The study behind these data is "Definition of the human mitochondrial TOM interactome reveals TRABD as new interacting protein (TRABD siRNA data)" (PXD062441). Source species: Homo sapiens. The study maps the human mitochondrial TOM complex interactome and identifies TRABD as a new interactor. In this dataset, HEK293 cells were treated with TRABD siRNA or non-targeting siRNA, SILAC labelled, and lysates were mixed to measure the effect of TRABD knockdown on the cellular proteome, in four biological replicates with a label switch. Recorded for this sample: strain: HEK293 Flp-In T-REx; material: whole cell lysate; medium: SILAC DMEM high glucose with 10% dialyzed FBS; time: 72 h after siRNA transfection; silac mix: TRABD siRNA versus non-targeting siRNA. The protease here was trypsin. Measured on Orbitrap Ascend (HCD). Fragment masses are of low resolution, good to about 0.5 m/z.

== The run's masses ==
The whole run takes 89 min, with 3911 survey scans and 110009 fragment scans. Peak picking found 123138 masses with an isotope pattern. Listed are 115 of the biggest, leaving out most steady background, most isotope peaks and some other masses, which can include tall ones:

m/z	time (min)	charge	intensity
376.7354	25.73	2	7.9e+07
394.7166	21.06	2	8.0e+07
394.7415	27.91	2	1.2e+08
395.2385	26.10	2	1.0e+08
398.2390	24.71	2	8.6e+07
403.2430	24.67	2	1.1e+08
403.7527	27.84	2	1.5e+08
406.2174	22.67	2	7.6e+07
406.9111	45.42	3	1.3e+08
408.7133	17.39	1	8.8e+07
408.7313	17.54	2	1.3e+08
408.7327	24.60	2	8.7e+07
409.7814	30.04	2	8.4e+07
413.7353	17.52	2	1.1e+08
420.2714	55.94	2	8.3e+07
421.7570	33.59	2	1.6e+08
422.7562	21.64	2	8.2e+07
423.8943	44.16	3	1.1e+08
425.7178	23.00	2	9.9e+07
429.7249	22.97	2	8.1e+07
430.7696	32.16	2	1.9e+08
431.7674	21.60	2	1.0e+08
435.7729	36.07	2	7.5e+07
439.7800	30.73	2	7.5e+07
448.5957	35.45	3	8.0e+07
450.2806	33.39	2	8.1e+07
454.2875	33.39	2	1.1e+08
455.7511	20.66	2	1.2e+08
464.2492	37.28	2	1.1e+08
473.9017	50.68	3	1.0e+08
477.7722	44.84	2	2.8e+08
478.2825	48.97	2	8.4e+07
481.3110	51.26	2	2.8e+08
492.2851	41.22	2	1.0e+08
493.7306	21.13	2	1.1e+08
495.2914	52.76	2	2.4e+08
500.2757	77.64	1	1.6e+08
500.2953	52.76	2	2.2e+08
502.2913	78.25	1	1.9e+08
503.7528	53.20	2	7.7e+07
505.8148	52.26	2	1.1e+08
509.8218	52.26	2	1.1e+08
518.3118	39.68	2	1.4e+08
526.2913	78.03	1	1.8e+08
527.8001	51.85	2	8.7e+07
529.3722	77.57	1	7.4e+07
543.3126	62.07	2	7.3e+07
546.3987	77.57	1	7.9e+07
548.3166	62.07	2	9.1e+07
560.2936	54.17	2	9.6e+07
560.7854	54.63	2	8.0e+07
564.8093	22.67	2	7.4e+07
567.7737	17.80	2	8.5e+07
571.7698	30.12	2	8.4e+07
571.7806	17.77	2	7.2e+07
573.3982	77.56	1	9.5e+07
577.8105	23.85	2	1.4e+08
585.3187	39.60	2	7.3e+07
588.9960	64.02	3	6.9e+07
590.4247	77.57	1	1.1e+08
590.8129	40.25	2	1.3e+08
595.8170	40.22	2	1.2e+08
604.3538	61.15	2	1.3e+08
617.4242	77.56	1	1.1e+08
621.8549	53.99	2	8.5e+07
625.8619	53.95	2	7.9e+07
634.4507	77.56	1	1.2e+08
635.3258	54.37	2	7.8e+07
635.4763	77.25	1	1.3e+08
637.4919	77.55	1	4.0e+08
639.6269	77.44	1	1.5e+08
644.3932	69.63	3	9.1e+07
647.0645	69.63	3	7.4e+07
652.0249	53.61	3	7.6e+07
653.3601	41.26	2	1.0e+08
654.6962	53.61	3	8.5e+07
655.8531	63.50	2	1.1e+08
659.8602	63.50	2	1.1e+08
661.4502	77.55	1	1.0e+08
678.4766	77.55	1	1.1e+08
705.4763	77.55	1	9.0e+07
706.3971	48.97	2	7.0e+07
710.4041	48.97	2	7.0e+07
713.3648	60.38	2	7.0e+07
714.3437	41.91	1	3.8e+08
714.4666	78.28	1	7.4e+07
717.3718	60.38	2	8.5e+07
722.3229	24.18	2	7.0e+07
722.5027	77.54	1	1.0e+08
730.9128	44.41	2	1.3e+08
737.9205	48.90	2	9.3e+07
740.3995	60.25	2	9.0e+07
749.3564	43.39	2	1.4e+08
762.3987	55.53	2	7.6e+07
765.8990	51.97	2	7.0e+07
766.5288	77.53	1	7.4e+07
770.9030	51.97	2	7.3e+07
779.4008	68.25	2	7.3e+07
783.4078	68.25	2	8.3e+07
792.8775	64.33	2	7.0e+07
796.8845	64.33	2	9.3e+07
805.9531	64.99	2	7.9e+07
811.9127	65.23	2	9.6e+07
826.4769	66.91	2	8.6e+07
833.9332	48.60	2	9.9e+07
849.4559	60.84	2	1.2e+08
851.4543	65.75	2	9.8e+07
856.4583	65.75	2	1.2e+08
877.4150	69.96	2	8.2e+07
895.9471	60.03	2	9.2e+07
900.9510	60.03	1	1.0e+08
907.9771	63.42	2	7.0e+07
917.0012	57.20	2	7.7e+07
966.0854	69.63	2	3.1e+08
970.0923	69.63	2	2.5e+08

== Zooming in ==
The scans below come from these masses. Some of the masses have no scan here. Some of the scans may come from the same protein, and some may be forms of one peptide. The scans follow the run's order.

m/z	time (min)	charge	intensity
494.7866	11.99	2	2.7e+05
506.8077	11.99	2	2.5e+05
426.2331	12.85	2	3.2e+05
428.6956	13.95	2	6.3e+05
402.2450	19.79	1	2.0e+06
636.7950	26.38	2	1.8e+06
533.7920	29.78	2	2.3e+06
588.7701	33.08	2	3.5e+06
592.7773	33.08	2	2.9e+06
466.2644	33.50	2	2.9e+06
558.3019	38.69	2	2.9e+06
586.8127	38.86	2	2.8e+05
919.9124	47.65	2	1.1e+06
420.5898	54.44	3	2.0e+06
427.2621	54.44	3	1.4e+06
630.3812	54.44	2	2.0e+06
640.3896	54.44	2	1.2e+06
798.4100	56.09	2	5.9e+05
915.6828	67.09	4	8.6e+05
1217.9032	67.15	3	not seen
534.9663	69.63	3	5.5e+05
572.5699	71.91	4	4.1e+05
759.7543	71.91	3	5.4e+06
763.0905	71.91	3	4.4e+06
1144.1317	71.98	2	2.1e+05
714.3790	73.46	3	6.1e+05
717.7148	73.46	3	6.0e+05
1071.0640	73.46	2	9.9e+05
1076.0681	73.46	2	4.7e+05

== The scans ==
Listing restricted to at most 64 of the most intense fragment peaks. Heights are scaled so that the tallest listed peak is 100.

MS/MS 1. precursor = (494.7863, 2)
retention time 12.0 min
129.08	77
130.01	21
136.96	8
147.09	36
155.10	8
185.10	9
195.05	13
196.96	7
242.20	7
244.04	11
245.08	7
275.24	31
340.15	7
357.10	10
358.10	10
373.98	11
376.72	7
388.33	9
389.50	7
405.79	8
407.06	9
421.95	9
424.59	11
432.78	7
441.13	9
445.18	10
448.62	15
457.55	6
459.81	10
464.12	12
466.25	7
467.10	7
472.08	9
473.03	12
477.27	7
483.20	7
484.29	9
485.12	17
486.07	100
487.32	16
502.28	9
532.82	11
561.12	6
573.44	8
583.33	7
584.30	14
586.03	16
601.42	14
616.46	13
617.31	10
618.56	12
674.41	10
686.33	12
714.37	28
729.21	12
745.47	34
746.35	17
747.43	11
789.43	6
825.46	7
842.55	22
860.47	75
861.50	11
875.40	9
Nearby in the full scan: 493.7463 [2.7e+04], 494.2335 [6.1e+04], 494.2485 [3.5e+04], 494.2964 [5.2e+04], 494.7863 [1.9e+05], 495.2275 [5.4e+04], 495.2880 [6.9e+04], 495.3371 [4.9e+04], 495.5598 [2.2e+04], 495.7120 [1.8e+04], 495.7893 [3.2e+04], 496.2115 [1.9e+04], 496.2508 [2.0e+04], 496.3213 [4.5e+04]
Candidates:
* KDEEVLKK - almost certain, 99%
Source protein: Spliceosome RNA helicase DDX39B (DDX39B, Q13838) (or a close relative)
What each peak is: 129.08: y1-H2O, 147.09: y1, 275.24: y2, 388.33: y3, 421.95: b7++ or y7-H2O++, 484.29: b4-H2O, 486.07: precursor-H2O++, 487.32: y4, 502.28: b4, 583.33: b5-H2O, 584.30: b5-NH3, 601.42: b5, 616.46: y5, 714.37: b6, 745.47: y6, 746.35: y6 isotope, 825.46: b7-NH3, 842.55: b7, 860.47: y7, 861.50: y7 isotope

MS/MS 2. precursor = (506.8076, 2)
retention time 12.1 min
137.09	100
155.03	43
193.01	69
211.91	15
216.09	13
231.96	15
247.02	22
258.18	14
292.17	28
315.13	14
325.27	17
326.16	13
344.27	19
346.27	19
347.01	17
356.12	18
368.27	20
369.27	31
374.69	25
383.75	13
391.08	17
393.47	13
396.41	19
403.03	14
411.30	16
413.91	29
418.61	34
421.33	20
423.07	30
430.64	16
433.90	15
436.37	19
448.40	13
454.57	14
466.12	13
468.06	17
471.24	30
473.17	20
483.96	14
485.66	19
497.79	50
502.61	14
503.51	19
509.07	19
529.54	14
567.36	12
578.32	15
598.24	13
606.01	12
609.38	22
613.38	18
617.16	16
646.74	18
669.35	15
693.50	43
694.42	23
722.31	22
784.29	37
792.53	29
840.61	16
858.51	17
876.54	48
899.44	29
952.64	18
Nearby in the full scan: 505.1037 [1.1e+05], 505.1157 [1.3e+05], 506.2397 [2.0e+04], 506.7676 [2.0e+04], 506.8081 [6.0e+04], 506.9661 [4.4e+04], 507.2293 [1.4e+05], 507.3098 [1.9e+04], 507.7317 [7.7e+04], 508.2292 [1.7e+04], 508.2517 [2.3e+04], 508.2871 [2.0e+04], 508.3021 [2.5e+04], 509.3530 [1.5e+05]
Candidates:
* K[Label:13C(6)15N(2)]DEEVLK[Label:13C(6)15N(2)]K[Label:13C(6)15N(2)] - highly likely, 95%
Source protein: Spliceosome RNA helicase DDX39B (DDX39B, Q13838) (or a close relative)
What each peak is: 137.09: y1-H2O, 155.03: y1, 497.79: precursor-H2O++, 503.51: y4, 609.38: b5, 722.31: b6, 840.61: b7-H2O, 858.51: b7, 876.54: y7

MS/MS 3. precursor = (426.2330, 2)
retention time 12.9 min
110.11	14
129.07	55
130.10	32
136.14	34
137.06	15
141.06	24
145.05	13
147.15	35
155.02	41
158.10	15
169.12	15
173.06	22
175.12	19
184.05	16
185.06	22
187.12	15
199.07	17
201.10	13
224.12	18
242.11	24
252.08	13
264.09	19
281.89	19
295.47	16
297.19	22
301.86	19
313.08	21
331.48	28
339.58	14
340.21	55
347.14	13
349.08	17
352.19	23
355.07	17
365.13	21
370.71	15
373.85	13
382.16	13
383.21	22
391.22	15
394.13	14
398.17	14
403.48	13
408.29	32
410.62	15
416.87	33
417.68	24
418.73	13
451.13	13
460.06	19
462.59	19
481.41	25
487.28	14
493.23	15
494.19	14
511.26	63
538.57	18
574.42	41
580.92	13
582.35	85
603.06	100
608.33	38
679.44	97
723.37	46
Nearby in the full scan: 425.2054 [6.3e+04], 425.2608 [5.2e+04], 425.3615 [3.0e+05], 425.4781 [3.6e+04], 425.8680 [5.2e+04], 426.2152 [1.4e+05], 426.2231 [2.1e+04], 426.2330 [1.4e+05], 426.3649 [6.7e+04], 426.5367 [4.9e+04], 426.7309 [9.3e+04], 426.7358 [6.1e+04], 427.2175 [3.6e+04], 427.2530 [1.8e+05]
Candidates:
* ATPAQTPR[Label:13C(6)15N(4)] - almost certain, 99%
Source protein: DNA replication licensing factor MCM4 (MCM4, P33991)
What each peak is: 145.05: a2, 155.02: b2-H2O, 173.06: b2, 185.06: y1, 242.11: a3, 252.08: b3-H2O, 340.21: y6++, 383.21: y3, 416.87: precursor-H2O++, 493.23: y4-H2O, 511.26: y4, 582.35: y5, 679.44: y6

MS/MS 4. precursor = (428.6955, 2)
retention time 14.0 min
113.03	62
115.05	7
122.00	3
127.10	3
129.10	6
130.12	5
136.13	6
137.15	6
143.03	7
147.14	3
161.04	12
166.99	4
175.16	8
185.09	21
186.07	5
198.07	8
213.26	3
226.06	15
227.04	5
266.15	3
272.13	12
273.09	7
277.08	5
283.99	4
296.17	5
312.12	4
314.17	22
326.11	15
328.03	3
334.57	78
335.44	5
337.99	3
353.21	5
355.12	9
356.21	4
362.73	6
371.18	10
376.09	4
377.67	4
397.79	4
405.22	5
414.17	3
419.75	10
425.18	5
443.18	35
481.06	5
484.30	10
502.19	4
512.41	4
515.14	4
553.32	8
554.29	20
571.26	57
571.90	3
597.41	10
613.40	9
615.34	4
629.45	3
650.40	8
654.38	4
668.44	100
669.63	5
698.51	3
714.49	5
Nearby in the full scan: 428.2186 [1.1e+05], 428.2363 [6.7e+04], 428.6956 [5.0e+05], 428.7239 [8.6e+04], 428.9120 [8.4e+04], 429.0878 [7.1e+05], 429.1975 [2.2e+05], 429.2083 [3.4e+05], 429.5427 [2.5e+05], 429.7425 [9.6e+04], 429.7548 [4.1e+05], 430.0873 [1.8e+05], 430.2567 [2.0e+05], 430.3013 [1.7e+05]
Candidates:
* GMPQEER[Label:13C(6)15N(4)] - almost certain, 99%
Source protein: Spliceosome RNA helicase DDX39B (DDX39B, Q13838)
What each peak is: 161.04: a2, 185.09: y1, 296.17: y2-H2O, 314.17: y2, 334.57: y5++, 414.17: b4, 419.75: precursor-H2O++, 425.18: y3-H2O, 443.18: y3, 553.32: y4-H2O, 554.29: y4-NH3, 571.26: y4, 650.40: y5-H2O, 668.44: y5, 669.63: y5 isotope

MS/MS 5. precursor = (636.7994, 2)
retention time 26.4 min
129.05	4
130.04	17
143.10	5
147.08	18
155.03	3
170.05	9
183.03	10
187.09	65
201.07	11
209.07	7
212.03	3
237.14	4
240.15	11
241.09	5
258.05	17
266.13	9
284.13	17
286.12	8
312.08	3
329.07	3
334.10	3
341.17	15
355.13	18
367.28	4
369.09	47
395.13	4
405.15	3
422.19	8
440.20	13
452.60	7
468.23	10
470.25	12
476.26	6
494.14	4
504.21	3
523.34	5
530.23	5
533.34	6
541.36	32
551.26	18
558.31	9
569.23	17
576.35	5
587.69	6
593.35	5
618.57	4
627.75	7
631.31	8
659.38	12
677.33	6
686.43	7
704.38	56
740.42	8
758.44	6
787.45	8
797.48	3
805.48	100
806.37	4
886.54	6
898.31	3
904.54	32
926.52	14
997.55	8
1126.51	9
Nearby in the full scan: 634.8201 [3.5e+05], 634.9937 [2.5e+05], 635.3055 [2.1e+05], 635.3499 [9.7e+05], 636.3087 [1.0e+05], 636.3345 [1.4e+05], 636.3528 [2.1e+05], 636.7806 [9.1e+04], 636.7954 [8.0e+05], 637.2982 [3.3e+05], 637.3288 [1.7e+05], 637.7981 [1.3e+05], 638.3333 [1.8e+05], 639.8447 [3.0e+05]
Candidates:
* K[Label:13C(6)15N(2)]QNDVFGEAEQ - highly likely, 90%
Source protein: Rab GDP dissociation inhibitor alpha (GDI1, P31150)
What each peak is: 129.05: y1-H2O, 130.04: y1-NH3, 147.08: y1, 237.14: a2, 258.05: y2-H2O, 329.07: y3-H2O, 494.14: b4, 533.34: y5, 576.35: b5-NH3, 593.35: b5, 627.75: precursor-H2O++, 740.42: b6, 797.48: b7, 926.52: b8, 997.55: b9, 1126.51: b10

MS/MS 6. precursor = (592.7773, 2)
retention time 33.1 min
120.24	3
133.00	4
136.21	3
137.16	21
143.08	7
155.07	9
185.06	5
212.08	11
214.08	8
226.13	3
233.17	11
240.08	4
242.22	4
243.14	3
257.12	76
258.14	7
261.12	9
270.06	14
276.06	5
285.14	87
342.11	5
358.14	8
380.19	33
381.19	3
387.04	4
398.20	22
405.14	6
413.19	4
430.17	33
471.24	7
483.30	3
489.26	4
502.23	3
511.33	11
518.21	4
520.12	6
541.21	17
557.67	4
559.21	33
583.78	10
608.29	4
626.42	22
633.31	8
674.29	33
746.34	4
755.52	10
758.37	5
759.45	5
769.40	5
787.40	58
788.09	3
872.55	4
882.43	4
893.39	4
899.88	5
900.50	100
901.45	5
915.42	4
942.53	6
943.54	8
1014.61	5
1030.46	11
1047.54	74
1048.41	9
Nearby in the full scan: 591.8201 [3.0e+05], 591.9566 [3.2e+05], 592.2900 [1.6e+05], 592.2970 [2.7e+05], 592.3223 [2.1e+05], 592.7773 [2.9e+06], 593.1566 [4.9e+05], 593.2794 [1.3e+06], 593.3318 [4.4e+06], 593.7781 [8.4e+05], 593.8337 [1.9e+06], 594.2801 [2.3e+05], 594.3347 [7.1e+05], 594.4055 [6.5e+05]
Candidates:
* HFILDEC[Carbamidomethyl]DK[Label:13C(6)15N(2)] - almost certain, 99%
Source protein: Spliceosome RNA helicase DDX39B (DDX39B, Q13838)
What each peak is: 120.24: imm F, 137.16: y1-H2O, 155.07: y1, 257.12: a2, 270.06: y2, 285.14: b2, 380.19: b3-H2O, 398.20: b3, 413.19: y3-NH3, 430.17: y3, 483.30: a4, 511.33: b4, 541.21: y4-H2O, 559.21: y4, 583.78: precursor-H2O++, 608.29: b5-H2O, 626.42: b5, 674.29: y5, 755.52: b6, 769.40: y6-H2O, 787.40: y6, 882.43: y7-H2O, 900.50: y7, 901.45: y7 isotope, 915.42: b7, 1030.46: b8, 1047.54: y8, 1048.41: y8 isotope

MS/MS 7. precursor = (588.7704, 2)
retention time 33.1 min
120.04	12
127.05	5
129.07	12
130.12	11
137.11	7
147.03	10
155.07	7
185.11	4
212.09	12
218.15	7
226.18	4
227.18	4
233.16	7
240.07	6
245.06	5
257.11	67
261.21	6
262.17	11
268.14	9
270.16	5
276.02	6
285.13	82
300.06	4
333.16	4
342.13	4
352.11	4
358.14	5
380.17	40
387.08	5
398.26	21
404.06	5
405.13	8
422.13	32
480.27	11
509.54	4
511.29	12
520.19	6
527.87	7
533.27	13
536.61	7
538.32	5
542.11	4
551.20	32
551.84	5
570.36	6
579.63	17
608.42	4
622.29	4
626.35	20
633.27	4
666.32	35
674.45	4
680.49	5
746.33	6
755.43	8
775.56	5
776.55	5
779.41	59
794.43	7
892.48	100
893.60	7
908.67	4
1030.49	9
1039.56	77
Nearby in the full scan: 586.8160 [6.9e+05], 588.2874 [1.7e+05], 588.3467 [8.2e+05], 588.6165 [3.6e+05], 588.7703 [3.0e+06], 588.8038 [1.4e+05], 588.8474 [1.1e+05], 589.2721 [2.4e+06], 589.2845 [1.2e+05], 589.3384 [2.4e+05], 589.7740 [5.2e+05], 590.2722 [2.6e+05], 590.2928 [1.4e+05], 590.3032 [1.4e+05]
Against scan 6, the neutral mass is about 8.01 Da lighter. Shared peaks include that scan's b2, b3, b4, b5, b6 and b8. Shifted by that mass: that scan's y1 to 147.03, y2 to 262.17, y3 to 422.13, y4 to 551.20, y5 to 666.32.
Candidates:
* HFILDEC[Carbamidomethyl]DK - almost certain, 99%
Source protein: Spliceosome RNA helicase DDX39B (DDX39B, Q13838)
What each peak is: 120.04: imm F, 129.07: y1-H2O, 147.03: y1, 245.06: y2-NH3, 257.11: a2, 262.17: y2, 268.14: b2-NH3, 285.13: b2, 380.17: b3-H2O, 398.26: b3, 405.13: y3-NH3, 422.13: y3, 511.29: b4, 533.27: y4-H2O, 551.20: y4, 579.63: precursor-H2O++, 608.42: b5-H2O, 626.35: b5, 666.32: y5, 755.43: b6, 779.41: y6, 892.48: y7, 893.60: y7 isotope, 1030.49: b8, 1039.56: y8

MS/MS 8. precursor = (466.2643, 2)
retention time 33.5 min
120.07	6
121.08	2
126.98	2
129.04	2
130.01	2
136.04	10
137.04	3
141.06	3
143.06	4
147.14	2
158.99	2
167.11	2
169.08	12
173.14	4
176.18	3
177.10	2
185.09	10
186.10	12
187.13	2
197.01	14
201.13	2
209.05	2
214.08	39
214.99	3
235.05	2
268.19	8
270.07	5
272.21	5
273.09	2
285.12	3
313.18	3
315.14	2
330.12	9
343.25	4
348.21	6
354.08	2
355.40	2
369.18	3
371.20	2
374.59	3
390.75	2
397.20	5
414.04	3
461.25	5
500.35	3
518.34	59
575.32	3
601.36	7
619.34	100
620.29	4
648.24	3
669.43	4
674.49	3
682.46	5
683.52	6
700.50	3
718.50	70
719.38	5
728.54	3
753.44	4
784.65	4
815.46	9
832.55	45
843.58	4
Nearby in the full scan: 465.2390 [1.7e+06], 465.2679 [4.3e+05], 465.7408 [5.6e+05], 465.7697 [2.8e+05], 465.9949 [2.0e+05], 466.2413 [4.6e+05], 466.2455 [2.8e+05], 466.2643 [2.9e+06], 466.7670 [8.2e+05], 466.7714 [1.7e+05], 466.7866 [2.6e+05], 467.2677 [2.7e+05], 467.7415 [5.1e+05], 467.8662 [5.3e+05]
Candidates:
* VNVTGIYR[Label:13C(6)15N(4)] - almost certain, 99%
Source protein: DNA replication licensing factor MCM4 (MCM4, P33991)
What each peak is: 136.04: imm Y, 167.11: y1-H2O, 185.09: y1, 186.10: a2, 197.01: b2-NH3, 214.08: b2, 285.12: a3, 313.18: b3, 330.12: y2-H2O, 348.21: y2, 397.20: b4-NH3, 461.25: y3, 518.34: y4, 601.36: y5-H2O, 619.34: y5, 620.29: y5 isotope, 700.50: y6-H2O, 718.50: y6, 815.46: y7-NH3, 832.55: y7

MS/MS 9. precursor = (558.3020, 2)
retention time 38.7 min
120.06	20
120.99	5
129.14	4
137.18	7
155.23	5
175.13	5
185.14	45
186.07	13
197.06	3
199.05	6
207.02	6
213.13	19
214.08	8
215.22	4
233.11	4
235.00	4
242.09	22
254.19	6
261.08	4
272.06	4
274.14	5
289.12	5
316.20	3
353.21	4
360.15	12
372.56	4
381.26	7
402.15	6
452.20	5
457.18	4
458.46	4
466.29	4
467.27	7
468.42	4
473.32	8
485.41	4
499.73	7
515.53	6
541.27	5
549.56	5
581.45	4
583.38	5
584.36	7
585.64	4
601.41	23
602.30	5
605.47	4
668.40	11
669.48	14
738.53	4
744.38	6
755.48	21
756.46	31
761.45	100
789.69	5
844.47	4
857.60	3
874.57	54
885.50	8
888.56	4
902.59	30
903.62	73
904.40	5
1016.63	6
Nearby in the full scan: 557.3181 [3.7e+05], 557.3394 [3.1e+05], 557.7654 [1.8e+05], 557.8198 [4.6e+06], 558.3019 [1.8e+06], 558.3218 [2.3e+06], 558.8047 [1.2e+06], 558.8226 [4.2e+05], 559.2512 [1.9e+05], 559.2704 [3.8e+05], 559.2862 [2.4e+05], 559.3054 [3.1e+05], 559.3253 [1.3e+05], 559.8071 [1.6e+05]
Candidates:
* AGIIC[Carbamidomethyl]QLNAR - almost certain, 98%
Source protein: DNA replication licensing factor MCM4 (MCM4, P33991)
What each peak is: 129.14: b2, 175.13: y1, 242.09: b3, 360.15: y3, 381.26: y6++, 473.32: y4, 583.38: y5-H2O, 584.36: y5-NH3, 601.41: y5, 602.30: y5 isotope, 738.53: b7-H2O, 744.38: y6-NH3, 756.46: b7, 761.45: y6, 874.57: y7

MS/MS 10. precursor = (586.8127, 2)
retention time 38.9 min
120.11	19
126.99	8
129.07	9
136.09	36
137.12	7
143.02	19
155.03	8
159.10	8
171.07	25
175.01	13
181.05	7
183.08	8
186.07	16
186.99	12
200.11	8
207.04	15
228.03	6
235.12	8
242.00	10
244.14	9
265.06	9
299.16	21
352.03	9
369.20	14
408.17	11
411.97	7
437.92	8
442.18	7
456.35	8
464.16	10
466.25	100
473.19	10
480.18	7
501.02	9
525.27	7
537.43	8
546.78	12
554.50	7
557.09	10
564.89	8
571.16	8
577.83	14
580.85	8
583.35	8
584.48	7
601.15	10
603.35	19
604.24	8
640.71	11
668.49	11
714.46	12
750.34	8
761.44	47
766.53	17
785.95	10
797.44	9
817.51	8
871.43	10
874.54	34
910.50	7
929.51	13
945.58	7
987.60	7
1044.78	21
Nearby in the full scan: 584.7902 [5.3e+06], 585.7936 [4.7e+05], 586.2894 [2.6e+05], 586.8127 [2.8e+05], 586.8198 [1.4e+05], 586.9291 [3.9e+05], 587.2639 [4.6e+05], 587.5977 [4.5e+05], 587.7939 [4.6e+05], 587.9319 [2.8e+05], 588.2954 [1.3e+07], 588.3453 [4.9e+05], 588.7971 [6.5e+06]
Compared with scan 9, this peptide measures about 57.02 Da heavier. Shared peaks include scan 9's y1, y4, y5, y6 and y7. Moved by the same mass: that scan's b2 to 186.07, b3 to 299.16.
Candidates:
* [Carbamidomethyl]-AGIIC[Carbamidomethyl]QLNAR - highly likely, 85%
Source protein: DNA replication licensing factor MCM4 (MCM4, P33991)
What each peak is: 129.07: b1, 175.01: y1, 186.07: b2, 228.03: y2-H2O, 299.16: b3, 437.92: y7++, 473.19: y4, 577.83: precursor-H2O++, 583.35: y5-H2O, 601.15: y5, 761.44: y6, 874.54: y7, 910.50: b8-NH3, 987.60: y8, 1044.78: y9

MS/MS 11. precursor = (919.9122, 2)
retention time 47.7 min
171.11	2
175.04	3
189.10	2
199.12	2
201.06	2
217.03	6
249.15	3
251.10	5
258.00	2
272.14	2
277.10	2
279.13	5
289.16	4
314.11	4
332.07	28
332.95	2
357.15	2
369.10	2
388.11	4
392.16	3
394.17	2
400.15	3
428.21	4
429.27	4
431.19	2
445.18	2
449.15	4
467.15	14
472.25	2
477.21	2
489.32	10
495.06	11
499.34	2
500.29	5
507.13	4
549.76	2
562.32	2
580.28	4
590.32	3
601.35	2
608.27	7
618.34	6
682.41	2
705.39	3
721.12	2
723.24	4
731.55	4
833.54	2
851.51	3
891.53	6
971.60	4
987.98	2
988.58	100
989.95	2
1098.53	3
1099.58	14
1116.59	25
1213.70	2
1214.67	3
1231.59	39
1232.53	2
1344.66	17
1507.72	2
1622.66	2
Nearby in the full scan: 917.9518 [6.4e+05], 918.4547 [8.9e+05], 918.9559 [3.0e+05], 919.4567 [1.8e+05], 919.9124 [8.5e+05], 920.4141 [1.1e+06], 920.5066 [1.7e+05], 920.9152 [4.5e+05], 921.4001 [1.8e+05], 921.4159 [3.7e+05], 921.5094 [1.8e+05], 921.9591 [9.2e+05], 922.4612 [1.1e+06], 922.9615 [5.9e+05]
Candidates:
* TDDYLDQPC[Carbamidomethyl]LETVNR - almost certain, 99%
Source protein: Rab GDP dissociation inhibitor alpha (GDI1, P31150)
What each peak is: 175.04: y1, 189.10: a2, 199.12: b2-H2O, 217.03: b2, 272.14: y2-NH3, 289.16: y2, 314.11: b3-H2O, 332.07: b3, 388.11: y3, 467.15: a4, 477.21: b4-H2O, 489.32: y4, 495.06: b4 or y8++, 580.28: a5, 590.32: b5-H2O, 601.35: y5-NH3, 608.27: b5, 618.34: y5, 705.39: b6-H2O, 723.24: b6, 731.55: y6, 833.54: b7-H2O, 851.51: b7, 891.53: y7, 971.60: y8-NH3, 988.58: y8, 1098.53: y9-H2O, 1099.58: y9-NH3, 1116.59: y9, 1213.70: y10-H2O, 1214.67: y10-NH3, 1231.59: y10, 1232.53: y10 isotope, 1344.66: y11, 1622.66: y13

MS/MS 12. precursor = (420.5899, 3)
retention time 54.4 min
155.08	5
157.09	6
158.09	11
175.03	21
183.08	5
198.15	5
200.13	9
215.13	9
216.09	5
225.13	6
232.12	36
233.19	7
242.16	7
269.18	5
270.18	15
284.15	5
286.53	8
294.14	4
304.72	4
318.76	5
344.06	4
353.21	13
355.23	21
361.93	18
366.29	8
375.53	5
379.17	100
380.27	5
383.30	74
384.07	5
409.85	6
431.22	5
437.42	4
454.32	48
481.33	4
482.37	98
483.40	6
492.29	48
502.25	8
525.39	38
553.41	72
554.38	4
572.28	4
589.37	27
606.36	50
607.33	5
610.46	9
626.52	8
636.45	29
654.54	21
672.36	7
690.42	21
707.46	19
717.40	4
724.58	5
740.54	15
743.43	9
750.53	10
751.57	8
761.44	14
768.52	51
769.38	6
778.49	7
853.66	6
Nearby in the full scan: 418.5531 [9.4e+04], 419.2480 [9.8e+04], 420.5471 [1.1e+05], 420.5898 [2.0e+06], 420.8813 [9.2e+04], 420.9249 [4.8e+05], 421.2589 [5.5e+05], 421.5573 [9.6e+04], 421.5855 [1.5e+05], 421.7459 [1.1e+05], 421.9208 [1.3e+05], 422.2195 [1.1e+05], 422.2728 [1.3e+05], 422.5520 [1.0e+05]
Candidates:
* RILVATNLFGR - almost certain, 99%
Source protein: Spliceosome RNA helicase DDX39B (DDX39B, Q13838) (or a close relative)
What each peak is: 157.09: y1-H2O, 158.09: y1-NH3, 175.03: y1, 215.13: y2-NH3, 232.12: y2, 270.18: b2, 355.23: a3, 366.29: b3-NH3, 379.17: y3, 380.27: y3 isotope, 383.30: b3, 454.32: a4, 482.37: b4, 483.40: b4 isotope, 492.29: y4, 553.41: b5, 554.38: b5 isotope, 589.37: y5-NH3, 606.36: y5, 607.33: y5 isotope, 636.45: b6-H2O, 654.54: b6, 690.42: y6-NH3, 707.46: y6, 761.44: y7-NH3, 768.52: b7, 769.38: b7 isotope, 778.49: y7

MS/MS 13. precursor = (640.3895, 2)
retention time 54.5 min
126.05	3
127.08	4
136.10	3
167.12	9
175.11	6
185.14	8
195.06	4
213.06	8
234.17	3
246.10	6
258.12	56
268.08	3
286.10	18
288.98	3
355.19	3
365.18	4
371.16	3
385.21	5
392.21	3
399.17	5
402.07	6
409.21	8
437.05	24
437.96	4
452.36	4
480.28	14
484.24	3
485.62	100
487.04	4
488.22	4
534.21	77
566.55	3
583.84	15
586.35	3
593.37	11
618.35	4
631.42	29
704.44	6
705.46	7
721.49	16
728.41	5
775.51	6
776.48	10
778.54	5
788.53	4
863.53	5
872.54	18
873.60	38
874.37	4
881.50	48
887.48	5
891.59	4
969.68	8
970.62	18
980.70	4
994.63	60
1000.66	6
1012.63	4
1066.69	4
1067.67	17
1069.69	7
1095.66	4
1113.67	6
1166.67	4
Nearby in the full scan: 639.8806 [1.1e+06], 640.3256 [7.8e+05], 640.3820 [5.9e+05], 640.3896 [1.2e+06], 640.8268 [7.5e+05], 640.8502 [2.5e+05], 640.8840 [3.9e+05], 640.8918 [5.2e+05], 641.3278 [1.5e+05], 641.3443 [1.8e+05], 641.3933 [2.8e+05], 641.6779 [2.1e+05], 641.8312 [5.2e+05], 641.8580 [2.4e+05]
Candidates:
* R[Label:13C(6)15N(4)]ILVATNLFGR[Label:13C(6)15N(4)] - almost certain, 99%
Source protein: Spliceosome RNA helicase DDX39B (DDX39B, Q13838) (or a close relative)
What each peak is: 167.12: y1-H2O, 185.14: y1, 365.18: a3, 371.16: y3-H2O, 484.24: y4-H2O, 631.42: precursor-H2O++, 778.54: b7, 788.53: y7, 863.53: a8, 873.60: b8-H2O, 887.48: y8, 891.59: b8, 1000.66: y9, 1067.67: a10, 1113.67: y10

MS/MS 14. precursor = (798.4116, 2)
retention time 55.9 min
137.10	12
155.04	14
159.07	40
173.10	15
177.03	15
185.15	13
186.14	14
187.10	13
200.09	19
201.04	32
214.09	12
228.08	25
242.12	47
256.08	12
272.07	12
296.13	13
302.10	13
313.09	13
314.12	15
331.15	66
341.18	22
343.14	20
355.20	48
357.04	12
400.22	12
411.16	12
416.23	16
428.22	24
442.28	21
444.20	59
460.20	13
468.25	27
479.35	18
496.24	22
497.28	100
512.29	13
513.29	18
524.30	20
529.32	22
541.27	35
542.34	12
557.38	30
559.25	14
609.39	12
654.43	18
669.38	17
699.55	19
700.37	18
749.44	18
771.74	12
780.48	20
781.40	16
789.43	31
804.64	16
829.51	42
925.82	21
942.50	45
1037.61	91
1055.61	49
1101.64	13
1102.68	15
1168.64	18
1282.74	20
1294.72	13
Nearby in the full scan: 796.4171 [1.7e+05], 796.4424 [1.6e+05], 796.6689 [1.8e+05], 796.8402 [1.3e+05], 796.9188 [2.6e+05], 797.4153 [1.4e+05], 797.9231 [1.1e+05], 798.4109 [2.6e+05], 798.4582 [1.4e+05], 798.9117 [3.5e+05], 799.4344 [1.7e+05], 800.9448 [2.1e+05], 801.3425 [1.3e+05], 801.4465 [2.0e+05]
Candidates:
* AEINILLC[Carbamidomethyl]GDPGTSK[Label:13C(6)15N(2)] - almost certain, 99%
Source protein: DNA replication licensing factor MCM4 (MCM4, P33991)
What each peak is: 137.10: y1-H2O, 155.04: y1, 173.10: a2, 201.04: b2, 242.12: y2, 296.13: b3-H2O, 314.12: b3, 343.14: y3, 400.22: y4, 411.16: b4-NH3, 428.22: b4, 479.35: y5-H2O, 497.28: y5, 513.29: a5, 524.30: b5-NH3, 541.27: b5, 542.34: b5 isotope, 654.43: b6, 669.38: y7, 749.44: b7-H2O, 789.43: precursor-H2O++, 829.51: y8, 942.50: y9, 1055.61: y10, 1168.64: y11, 1282.74: y12

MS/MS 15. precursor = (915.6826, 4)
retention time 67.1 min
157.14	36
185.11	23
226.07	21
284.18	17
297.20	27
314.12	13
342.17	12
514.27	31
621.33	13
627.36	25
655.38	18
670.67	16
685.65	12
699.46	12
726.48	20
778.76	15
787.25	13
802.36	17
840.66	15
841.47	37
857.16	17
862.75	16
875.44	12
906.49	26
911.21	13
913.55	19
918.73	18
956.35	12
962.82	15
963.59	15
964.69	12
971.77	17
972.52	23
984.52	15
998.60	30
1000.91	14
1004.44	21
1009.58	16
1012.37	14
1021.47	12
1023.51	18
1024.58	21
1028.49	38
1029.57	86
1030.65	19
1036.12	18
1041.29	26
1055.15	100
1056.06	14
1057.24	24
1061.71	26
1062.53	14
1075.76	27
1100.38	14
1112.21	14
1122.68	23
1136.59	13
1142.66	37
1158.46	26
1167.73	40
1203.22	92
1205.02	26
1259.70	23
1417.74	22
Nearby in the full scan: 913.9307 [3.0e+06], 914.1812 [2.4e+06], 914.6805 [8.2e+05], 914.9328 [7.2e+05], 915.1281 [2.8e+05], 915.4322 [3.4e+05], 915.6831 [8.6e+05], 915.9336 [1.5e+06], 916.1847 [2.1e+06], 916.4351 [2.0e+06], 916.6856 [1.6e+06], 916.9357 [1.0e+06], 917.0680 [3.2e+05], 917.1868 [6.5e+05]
Candidates:
* AIVDC[Carbamidomethyl]GFEHPSEVQHEC[Carbamidomethyl]IPQAILGMDVLC[Carbamidomethyl]QAK[Label:13C(6)15N(2)] - highly likely, 90%
Source protein: Spliceosome RNA helicase DDX39B (DDX39B, Q13838) (or a close relative)
What each peak is: 157.14: a2, 185.11: b2, 226.07: y2, 284.18: b3, 514.27: y4, 627.36: y5, 726.48: y6, 841.47: y7, 911.21: precursor-H2O++++, 918.73: b16++, 972.52: y8, 998.60: b17++, 1029.57: y9, 1030.65: y9 isotope, 1055.15: b18++, 1142.66: y10, 1167.73: b20++, 1203.22: b21++, 1259.70: b22++

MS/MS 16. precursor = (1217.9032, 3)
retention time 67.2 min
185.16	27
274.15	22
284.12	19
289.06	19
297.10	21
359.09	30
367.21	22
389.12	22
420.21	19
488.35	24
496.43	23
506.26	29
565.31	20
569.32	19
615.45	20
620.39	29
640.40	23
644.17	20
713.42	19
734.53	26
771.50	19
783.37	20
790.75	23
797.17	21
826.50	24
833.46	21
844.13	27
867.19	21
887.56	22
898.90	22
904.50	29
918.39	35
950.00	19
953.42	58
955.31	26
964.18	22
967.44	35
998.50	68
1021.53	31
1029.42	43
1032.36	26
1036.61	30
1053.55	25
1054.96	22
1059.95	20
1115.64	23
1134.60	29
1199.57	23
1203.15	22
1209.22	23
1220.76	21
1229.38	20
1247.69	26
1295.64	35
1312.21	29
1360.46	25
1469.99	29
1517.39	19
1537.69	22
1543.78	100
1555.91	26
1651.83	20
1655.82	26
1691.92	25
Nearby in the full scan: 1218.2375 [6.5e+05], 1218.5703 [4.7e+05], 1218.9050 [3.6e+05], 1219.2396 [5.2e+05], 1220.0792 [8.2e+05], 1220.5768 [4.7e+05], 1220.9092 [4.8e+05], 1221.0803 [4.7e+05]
Relative to scan 15, the neutral mass is about 8.01 Da lighter. Shared peaks include scan 15's b2, b3, b16++, b17++, b18++ and b21++. Moved by the same mass: scan 15's y4 to 506.26, y7 to 833.46, y9 to 1021.53, y10 to 1134.60.
Candidates:
* AIVDC[Carbamidomethyl]GFEHPSEVQHEC[Carbamidomethyl]IPQAILGMDVLC[Carbamidomethyl]QAK - highly likely, 90%
Source protein: Spliceosome RNA helicase DDX39B (DDX39B, Q13838) (or a close relative)
What each peak is: 185.16: b2, 284.12: b3, 488.35: y4-H2O, 506.26: y4, 833.46: y7, 918.39: b16++, 998.50: b17++, 1021.53: y9, 1029.42: b9, 1054.96: b18++, 1134.60: y10, 1203.15: b21++, 1247.69: y11, 1312.21: y23++, 1517.39: b27++, 1543.78: y14

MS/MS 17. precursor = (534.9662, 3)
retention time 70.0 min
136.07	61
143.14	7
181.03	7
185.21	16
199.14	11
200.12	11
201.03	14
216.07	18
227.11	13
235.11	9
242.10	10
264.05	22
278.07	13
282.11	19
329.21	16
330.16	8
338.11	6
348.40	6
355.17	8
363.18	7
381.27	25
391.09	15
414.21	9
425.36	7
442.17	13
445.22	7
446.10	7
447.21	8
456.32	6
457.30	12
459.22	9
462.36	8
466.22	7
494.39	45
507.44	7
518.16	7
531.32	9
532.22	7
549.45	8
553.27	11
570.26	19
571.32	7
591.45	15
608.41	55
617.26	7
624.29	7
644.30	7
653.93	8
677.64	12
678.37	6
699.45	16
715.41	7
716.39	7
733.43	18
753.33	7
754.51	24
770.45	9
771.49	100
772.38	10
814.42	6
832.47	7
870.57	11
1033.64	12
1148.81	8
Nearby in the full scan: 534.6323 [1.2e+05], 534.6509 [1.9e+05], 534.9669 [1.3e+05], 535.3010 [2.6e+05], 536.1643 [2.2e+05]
Candidates:
* SQLLQYVYNLVPR[Label:13C(6)15N(4)] - almost certain, 99%
Source protein: DNA replication licensing factor MCM4 (MCM4, P33991)
What each peak is: 136.07: imm Y, 185.21: y1, 199.14: b2-NH3, 216.07: b2, 282.11: y2, 329.21: b3, 363.18: y3-H2O, 381.27: y3, 425.36: b4-NH3, 442.17: b4, 494.39: y4, 553.27: b5-NH3, 570.26: b5, 571.32: b5 isotope, 591.45: y5-NH3, 608.41: y5, 715.41: b6-H2O, 716.39: b6-NH3, 733.43: b6, 771.49: y6, 772.38: y6 isotope, 814.42: b7-H2O, 832.47: b7, 870.57: y7, 1033.64: y8

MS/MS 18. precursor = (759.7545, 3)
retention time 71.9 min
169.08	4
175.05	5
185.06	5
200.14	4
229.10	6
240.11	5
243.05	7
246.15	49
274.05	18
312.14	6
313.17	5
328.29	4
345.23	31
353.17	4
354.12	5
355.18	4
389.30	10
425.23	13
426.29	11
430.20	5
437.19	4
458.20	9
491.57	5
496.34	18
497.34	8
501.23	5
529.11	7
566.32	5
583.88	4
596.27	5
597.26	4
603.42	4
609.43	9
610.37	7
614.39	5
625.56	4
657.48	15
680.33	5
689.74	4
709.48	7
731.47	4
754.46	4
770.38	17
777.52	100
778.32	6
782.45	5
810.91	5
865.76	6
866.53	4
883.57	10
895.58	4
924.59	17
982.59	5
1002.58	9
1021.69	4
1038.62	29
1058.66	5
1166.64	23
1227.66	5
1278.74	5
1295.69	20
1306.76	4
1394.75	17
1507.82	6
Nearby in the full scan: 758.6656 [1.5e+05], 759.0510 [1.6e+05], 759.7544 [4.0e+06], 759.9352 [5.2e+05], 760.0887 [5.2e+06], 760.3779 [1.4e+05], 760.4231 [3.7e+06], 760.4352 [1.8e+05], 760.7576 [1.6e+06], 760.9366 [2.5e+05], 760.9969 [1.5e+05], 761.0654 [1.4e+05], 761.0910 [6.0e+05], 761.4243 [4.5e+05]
Candidates:
* C[Carbamidomethyl]IALAQLLVEQNFPAIAIHR - almost certain, 99%
Source protein: Spliceosome RNA helicase DDX39B (DDX39B, Q13838)
What each peak is: 175.05: y1, 246.15: a2, 274.05: b2, 312.14: y2, 345.23: b3, 389.30: y7++, 425.23: y3, 430.20: a4, 458.20: b4, 496.34: y4, 497.34: y4 isotope, 609.43: y5, 657.48: b6, 680.33: y6, 754.46: y13++, 770.38: b7, 777.52: y7, 778.32: y7 isotope, 810.91: y14++, 883.57: b8, 924.59: y8, 982.59: b9, 1002.58: y18++, 1038.62: y9, 1166.64: y10, 1295.69: y11, 1394.75: y12, 1507.82: y13

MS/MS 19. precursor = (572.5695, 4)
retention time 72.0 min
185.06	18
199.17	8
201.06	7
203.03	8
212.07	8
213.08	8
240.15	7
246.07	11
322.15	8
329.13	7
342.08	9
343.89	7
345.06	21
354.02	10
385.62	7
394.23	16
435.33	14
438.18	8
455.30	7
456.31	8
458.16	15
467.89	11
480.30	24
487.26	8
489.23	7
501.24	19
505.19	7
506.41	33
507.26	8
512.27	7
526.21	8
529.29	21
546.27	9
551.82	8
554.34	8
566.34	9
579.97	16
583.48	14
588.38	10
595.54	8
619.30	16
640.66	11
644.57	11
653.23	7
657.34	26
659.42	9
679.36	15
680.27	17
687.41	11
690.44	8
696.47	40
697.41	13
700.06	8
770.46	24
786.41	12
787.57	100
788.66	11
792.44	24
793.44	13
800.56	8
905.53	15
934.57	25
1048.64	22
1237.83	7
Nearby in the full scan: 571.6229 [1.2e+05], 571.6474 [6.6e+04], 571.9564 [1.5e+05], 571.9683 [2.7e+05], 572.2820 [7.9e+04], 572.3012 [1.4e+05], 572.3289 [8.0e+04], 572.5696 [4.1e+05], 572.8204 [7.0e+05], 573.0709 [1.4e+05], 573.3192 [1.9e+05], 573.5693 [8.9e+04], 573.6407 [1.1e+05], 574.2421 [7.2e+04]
Relative to scan 18, the neutral mass is about 10.01 Da heavier. The peaks in common include scan 18's b3, b4, b6 and b7. Moved by the same mass: that scan's y1 to 185.06, y2 to 322.15, y3 to 435.33, y4 to 506.41, y5 to 619.30.
Candidates:
* C[Carbamidomethyl]IALAQLLVEQNFPAIAIHR[Label:13C(6)15N(4)] - almost certain, 99%
Source protein: Spliceosome RNA helicase DDX39B (DDX39B, Q13838)
What each peak is: 185.06: y1, 246.07: a2, 322.15: y2, 345.06: b3, 394.23: y7++, 435.33: y3, 458.16: b4, 467.89: y8++, 489.23: y4-NH3, 506.41: y4, 507.26: y4 isotope, 529.29: b5, 619.30: y5, 644.57: y11-H2O++, 653.23: y11++, 657.34: b6, 690.44: y6, 770.46: b7, 787.57: y7, 788.66: y7 isotope, 934.57: y8, 1048.64: y9

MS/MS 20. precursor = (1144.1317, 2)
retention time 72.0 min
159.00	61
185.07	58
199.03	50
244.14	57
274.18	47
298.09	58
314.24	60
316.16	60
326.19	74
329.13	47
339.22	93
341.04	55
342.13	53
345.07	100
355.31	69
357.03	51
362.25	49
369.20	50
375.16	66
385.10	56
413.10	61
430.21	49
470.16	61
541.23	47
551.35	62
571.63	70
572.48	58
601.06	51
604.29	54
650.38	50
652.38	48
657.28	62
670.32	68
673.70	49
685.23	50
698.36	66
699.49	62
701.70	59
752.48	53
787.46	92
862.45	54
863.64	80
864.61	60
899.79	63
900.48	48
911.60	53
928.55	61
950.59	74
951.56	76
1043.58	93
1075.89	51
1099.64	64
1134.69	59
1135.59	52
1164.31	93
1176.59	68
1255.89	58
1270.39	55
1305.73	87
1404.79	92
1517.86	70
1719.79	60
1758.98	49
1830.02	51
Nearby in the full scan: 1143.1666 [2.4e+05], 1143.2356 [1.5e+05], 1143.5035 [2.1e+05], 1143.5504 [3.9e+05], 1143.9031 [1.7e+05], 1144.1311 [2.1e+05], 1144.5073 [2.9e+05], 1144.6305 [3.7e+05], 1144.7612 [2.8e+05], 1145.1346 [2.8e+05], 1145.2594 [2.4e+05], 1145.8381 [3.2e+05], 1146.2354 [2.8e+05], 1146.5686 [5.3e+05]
Same neutral mass as scan 19, at another charge and at about the same time. The peaks in common include that scan's b3, b6, y1 and y7.
Candidates:
* C[Carbamidomethyl]IALAQLLVEQNFPAIAIHR[Label:13C(6)15N(4)] - almost certain, 99%
Source protein: Spliceosome RNA helicase DDX39B (DDX39B, Q13838)
What each peak is: 185.07: y1, 274.18: b2, 345.07: b3, 430.21: a4, 657.28: b6, 752.48: b7-H2O, 787.46: y7, 1176.59: y10, 1305.73: y11, 1404.79: y12, 1517.86: y13, 1758.98: y15, 1830.02: y16

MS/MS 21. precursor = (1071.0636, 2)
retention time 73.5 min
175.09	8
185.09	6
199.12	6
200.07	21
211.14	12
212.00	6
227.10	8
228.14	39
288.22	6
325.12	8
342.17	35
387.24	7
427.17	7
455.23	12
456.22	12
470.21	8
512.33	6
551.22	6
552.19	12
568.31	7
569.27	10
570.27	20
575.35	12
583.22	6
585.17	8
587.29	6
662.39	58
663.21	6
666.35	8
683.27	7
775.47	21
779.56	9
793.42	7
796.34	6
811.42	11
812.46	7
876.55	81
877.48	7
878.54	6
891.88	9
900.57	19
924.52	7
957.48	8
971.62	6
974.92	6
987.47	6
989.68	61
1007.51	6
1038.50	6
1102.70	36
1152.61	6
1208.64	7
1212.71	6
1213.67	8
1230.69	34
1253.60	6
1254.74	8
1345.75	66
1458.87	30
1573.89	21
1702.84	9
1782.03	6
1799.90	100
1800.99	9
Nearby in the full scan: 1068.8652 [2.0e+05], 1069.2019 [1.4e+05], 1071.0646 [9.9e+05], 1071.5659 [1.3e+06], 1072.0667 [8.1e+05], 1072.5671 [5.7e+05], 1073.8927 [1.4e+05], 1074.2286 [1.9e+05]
Candidates:
* NLNPEDIDQLITISGMVIR - almost certain, 99%
Source protein: DNA replication licensing factor MCM4 (MCM4, P33991)
What each peak is: 175.09: y1, 200.07: a2, 211.14: b2-NH3, 228.14: b2, 288.22: y2, 325.12: b3-NH3, 342.17: b3, 387.24: y3, 551.22: b5-NH3, 552.19: y10++, 568.31: b5, 575.35: y5, 662.39: y6, 663.21: y6 isotope, 666.35: b6-NH3, 683.27: b6, 775.47: y7, 796.34: b7, 876.55: y8, 877.48: y8 isotope, 900.57: y16++, 957.48: y17++, 971.62: y9-H2O, 989.68: y9, 1102.70: y10, 1152.61: b10, 1212.71: y11-H2O, 1213.67: y11-NH3, 1230.69: y11, 1345.75: y12, 1458.87: y13, 1573.89: y14, 1702.84: y15, 1782.03: y16-H2O, 1799.90: y16, 1800.99: y16 isotope

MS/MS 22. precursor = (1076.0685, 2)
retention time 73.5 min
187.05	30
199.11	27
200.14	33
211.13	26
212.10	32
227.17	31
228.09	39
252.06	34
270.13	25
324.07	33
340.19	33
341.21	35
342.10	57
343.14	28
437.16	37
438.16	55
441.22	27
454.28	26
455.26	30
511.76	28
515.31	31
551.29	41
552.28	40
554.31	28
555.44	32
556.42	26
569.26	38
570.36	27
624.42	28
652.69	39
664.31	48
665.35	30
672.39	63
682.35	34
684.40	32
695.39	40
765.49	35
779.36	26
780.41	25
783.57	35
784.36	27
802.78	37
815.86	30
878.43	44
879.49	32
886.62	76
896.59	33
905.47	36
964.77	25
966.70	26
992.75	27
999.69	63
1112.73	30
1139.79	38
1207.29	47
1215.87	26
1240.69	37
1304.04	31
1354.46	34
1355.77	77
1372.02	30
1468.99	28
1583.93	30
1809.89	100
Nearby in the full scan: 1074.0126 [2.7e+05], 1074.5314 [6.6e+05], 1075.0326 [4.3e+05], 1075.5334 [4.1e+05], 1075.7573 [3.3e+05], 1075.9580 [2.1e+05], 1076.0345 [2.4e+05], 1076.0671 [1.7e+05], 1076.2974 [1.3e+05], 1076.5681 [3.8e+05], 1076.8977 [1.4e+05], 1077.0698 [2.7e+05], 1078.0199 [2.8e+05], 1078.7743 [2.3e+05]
Against scan 21, this peptide measures about 10.01 Da heavier. Recurring here: scan 21's b2 and b3. Moved by the same mass: that scan's y6 to 672.39, y8 to 886.62, y9 to 999.69, y10 to 1112.73, y11 to 1240.69.
Candidates:
* NLNPEDIDQLITISGMVIR[Label:13C(6)15N(4)] - almost certain, 99%
Source protein: DNA replication licensing factor MCM4 (MCM4, P33991)
What each peak is: 200.14: a2, 211.13: b2-NH3, 228.09: b2, 324.07: b3-H2O, 342.10: b3, 551.29: b5-NH3, 672.39: y6, 779.36: b7-NH3, 886.62: y8, 905.47: y16++, 999.69: y9, 1112.73: y10, 1240.69: y11, 1355.77: y12, 1468.99: y13, 1583.93: y14, 1809.89: y16

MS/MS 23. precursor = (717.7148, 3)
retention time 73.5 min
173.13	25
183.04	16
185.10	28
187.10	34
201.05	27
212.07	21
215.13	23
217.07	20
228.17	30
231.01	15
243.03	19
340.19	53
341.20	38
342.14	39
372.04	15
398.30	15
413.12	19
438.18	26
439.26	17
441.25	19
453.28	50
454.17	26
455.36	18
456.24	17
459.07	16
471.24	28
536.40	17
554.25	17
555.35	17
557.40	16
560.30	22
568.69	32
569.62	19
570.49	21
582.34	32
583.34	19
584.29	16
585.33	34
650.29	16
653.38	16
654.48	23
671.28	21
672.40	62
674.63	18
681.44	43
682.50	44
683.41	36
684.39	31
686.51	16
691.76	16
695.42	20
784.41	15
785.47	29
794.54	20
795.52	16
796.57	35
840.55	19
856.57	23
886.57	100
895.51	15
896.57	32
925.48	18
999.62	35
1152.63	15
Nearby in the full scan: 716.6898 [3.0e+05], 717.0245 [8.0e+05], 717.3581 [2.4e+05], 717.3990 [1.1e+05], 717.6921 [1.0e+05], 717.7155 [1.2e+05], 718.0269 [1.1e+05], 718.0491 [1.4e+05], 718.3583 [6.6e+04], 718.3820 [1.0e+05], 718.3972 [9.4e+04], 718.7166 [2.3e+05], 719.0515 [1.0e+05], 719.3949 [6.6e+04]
The same neutral mass as scan 22, at another charge and at about the same time. Shared peaks include that scan's b2, b3, y6, y8 and y9.
Candidates:
* NLNPEDIDQLITISGMVIR[Label:13C(6)15N(4)] - almost certain, 99%
Source protein: DNA replication licensing factor MCM4 (MCM4, P33991)
What each peak is: 185.10: y1, 228.17: b2, 342.14: b3, 585.33: y5, 672.40: y6, 785.47: y7, 886.57: y8, 999.62: y9, 1152.63: b10

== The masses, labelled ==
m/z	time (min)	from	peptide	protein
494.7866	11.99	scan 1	KDEEVLKK	DDX39B (or a close relative)
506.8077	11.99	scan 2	K[Label:13C(6)15N(2)]DEEVLK[Label:13C(6)15N(2)]K[Label:13C(6)15N(2)]	DDX39B (or a close relative)
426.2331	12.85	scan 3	ATPAQTPR[Label:13C(6)15N(4)]	MCM4
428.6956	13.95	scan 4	GMPQEER[Label:13C(6)15N(4)]	DDX39B
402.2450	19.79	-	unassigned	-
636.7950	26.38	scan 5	K[Label:13C(6)15N(2)]QNDVFGEAEQ	GDI1
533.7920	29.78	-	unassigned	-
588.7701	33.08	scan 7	HFILDEC[Carbamidomethyl]DK	DDX39B
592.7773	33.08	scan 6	HFILDEC[Carbamidomethyl]DK[Label:13C(6)15N(2)]	DDX39B
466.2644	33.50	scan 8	VNVTGIYR[Label:13C(6)15N(4)]	MCM4
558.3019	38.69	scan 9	AGIIC[Carbamidomethyl]QLNAR	MCM4
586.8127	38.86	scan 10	[Carbamidomethyl]-AGIIC[Carbamidomethyl]QLNAR	MCM4
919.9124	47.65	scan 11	TDDYLDQPC[Carbamidomethyl]LETVNR	GDI1
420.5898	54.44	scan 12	RILVATNLFGR	DDX39B (or a close relative)
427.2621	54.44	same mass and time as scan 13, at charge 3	R[Label:13C(6)15N(4)]ILVATNLFGR[Label:13C(6)15N(4)]	DDX39B (or a close relative)
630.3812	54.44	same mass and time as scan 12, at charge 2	RILVATNLFGR	DDX39B (or a close relative)
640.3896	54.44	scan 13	R[Label:13C(6)15N(4)]ILVATNLFGR[Label:13C(6)15N(4)]	DDX39B (or a close relative)
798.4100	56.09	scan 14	AEINILLC[Carbamidomethyl]GDPGTSK[Label:13C(6)15N(2)]	MCM4
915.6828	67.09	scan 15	AIVDC[Carbamidomethyl]GFEHPSEVQHEC[Carbamidomethyl]IPQAILGMDVLC[Carbamidomethyl]QAK[Label:13C(6)15N(2)]	DDX39B (or a close relative)
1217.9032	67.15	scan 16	AIVDC[Carbamidomethyl]GFEHPSEVQHEC[Carbamidomethyl]IPQAILGMDVLC[Carbamidomethyl]QAK	DDX39B (or a close relative)
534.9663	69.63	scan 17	SQLLQYVYNLVPR[Label:13C(6)15N(4)]	MCM4
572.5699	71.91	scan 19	C[Carbamidomethyl]IALAQLLVEQNFPAIAIHR[Label:13C(6)15N(4)]	DDX39B
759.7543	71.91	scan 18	C[Carbamidomethyl]IALAQLLVEQNFPAIAIHR	DDX39B
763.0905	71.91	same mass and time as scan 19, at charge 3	C[Carbamidomethyl]IALAQLLVEQNFPAIAIHR[Label:13C(6)15N(4)]	DDX39B
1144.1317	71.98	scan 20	C[Carbamidomethyl]IALAQLLVEQNFPAIAIHR[Label:13C(6)15N(4)]	DDX39B
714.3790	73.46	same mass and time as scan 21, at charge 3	NLNPEDIDQLITISGMVIR	MCM4
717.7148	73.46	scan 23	NLNPEDIDQLITISGMVIR[Label:13C(6)15N(4)]	MCM4
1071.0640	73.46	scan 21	NLNPEDIDQLITISGMVIR	MCM4
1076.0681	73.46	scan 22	NLNPEDIDQLITISGMVIR[Label:13C(6)15N(4)]	MCM4

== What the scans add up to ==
- Scans 1, 2, 4, 6, 7, 12, 13, 15, 16, 18, 19 and 20: 6 peptides of Spliceosome RNA helicase DDX39B (DDX39B, Q13838). These scans cover residues 59-90, 156-163, 192-200, 300-326 and 339-349 of its 428 residues. 3 of the peptides could also come from a close relative.
- Scans 3, 8, 9, 10, 14, 17, 21, 22 and 23: 6 peptides of DNA replication licensing factor MCM4 (MCM4, P33991). These scans cover residues 18-25, 273-291, 388-395, 502-529 and 601-610 of its 863 residues.
- Scans 5 and 11: 2 peptides of Rab GDP dissociation inhibitor alpha (GDI1, P31150). These scans cover residues 194-208 and 437-447 of its 447 residues.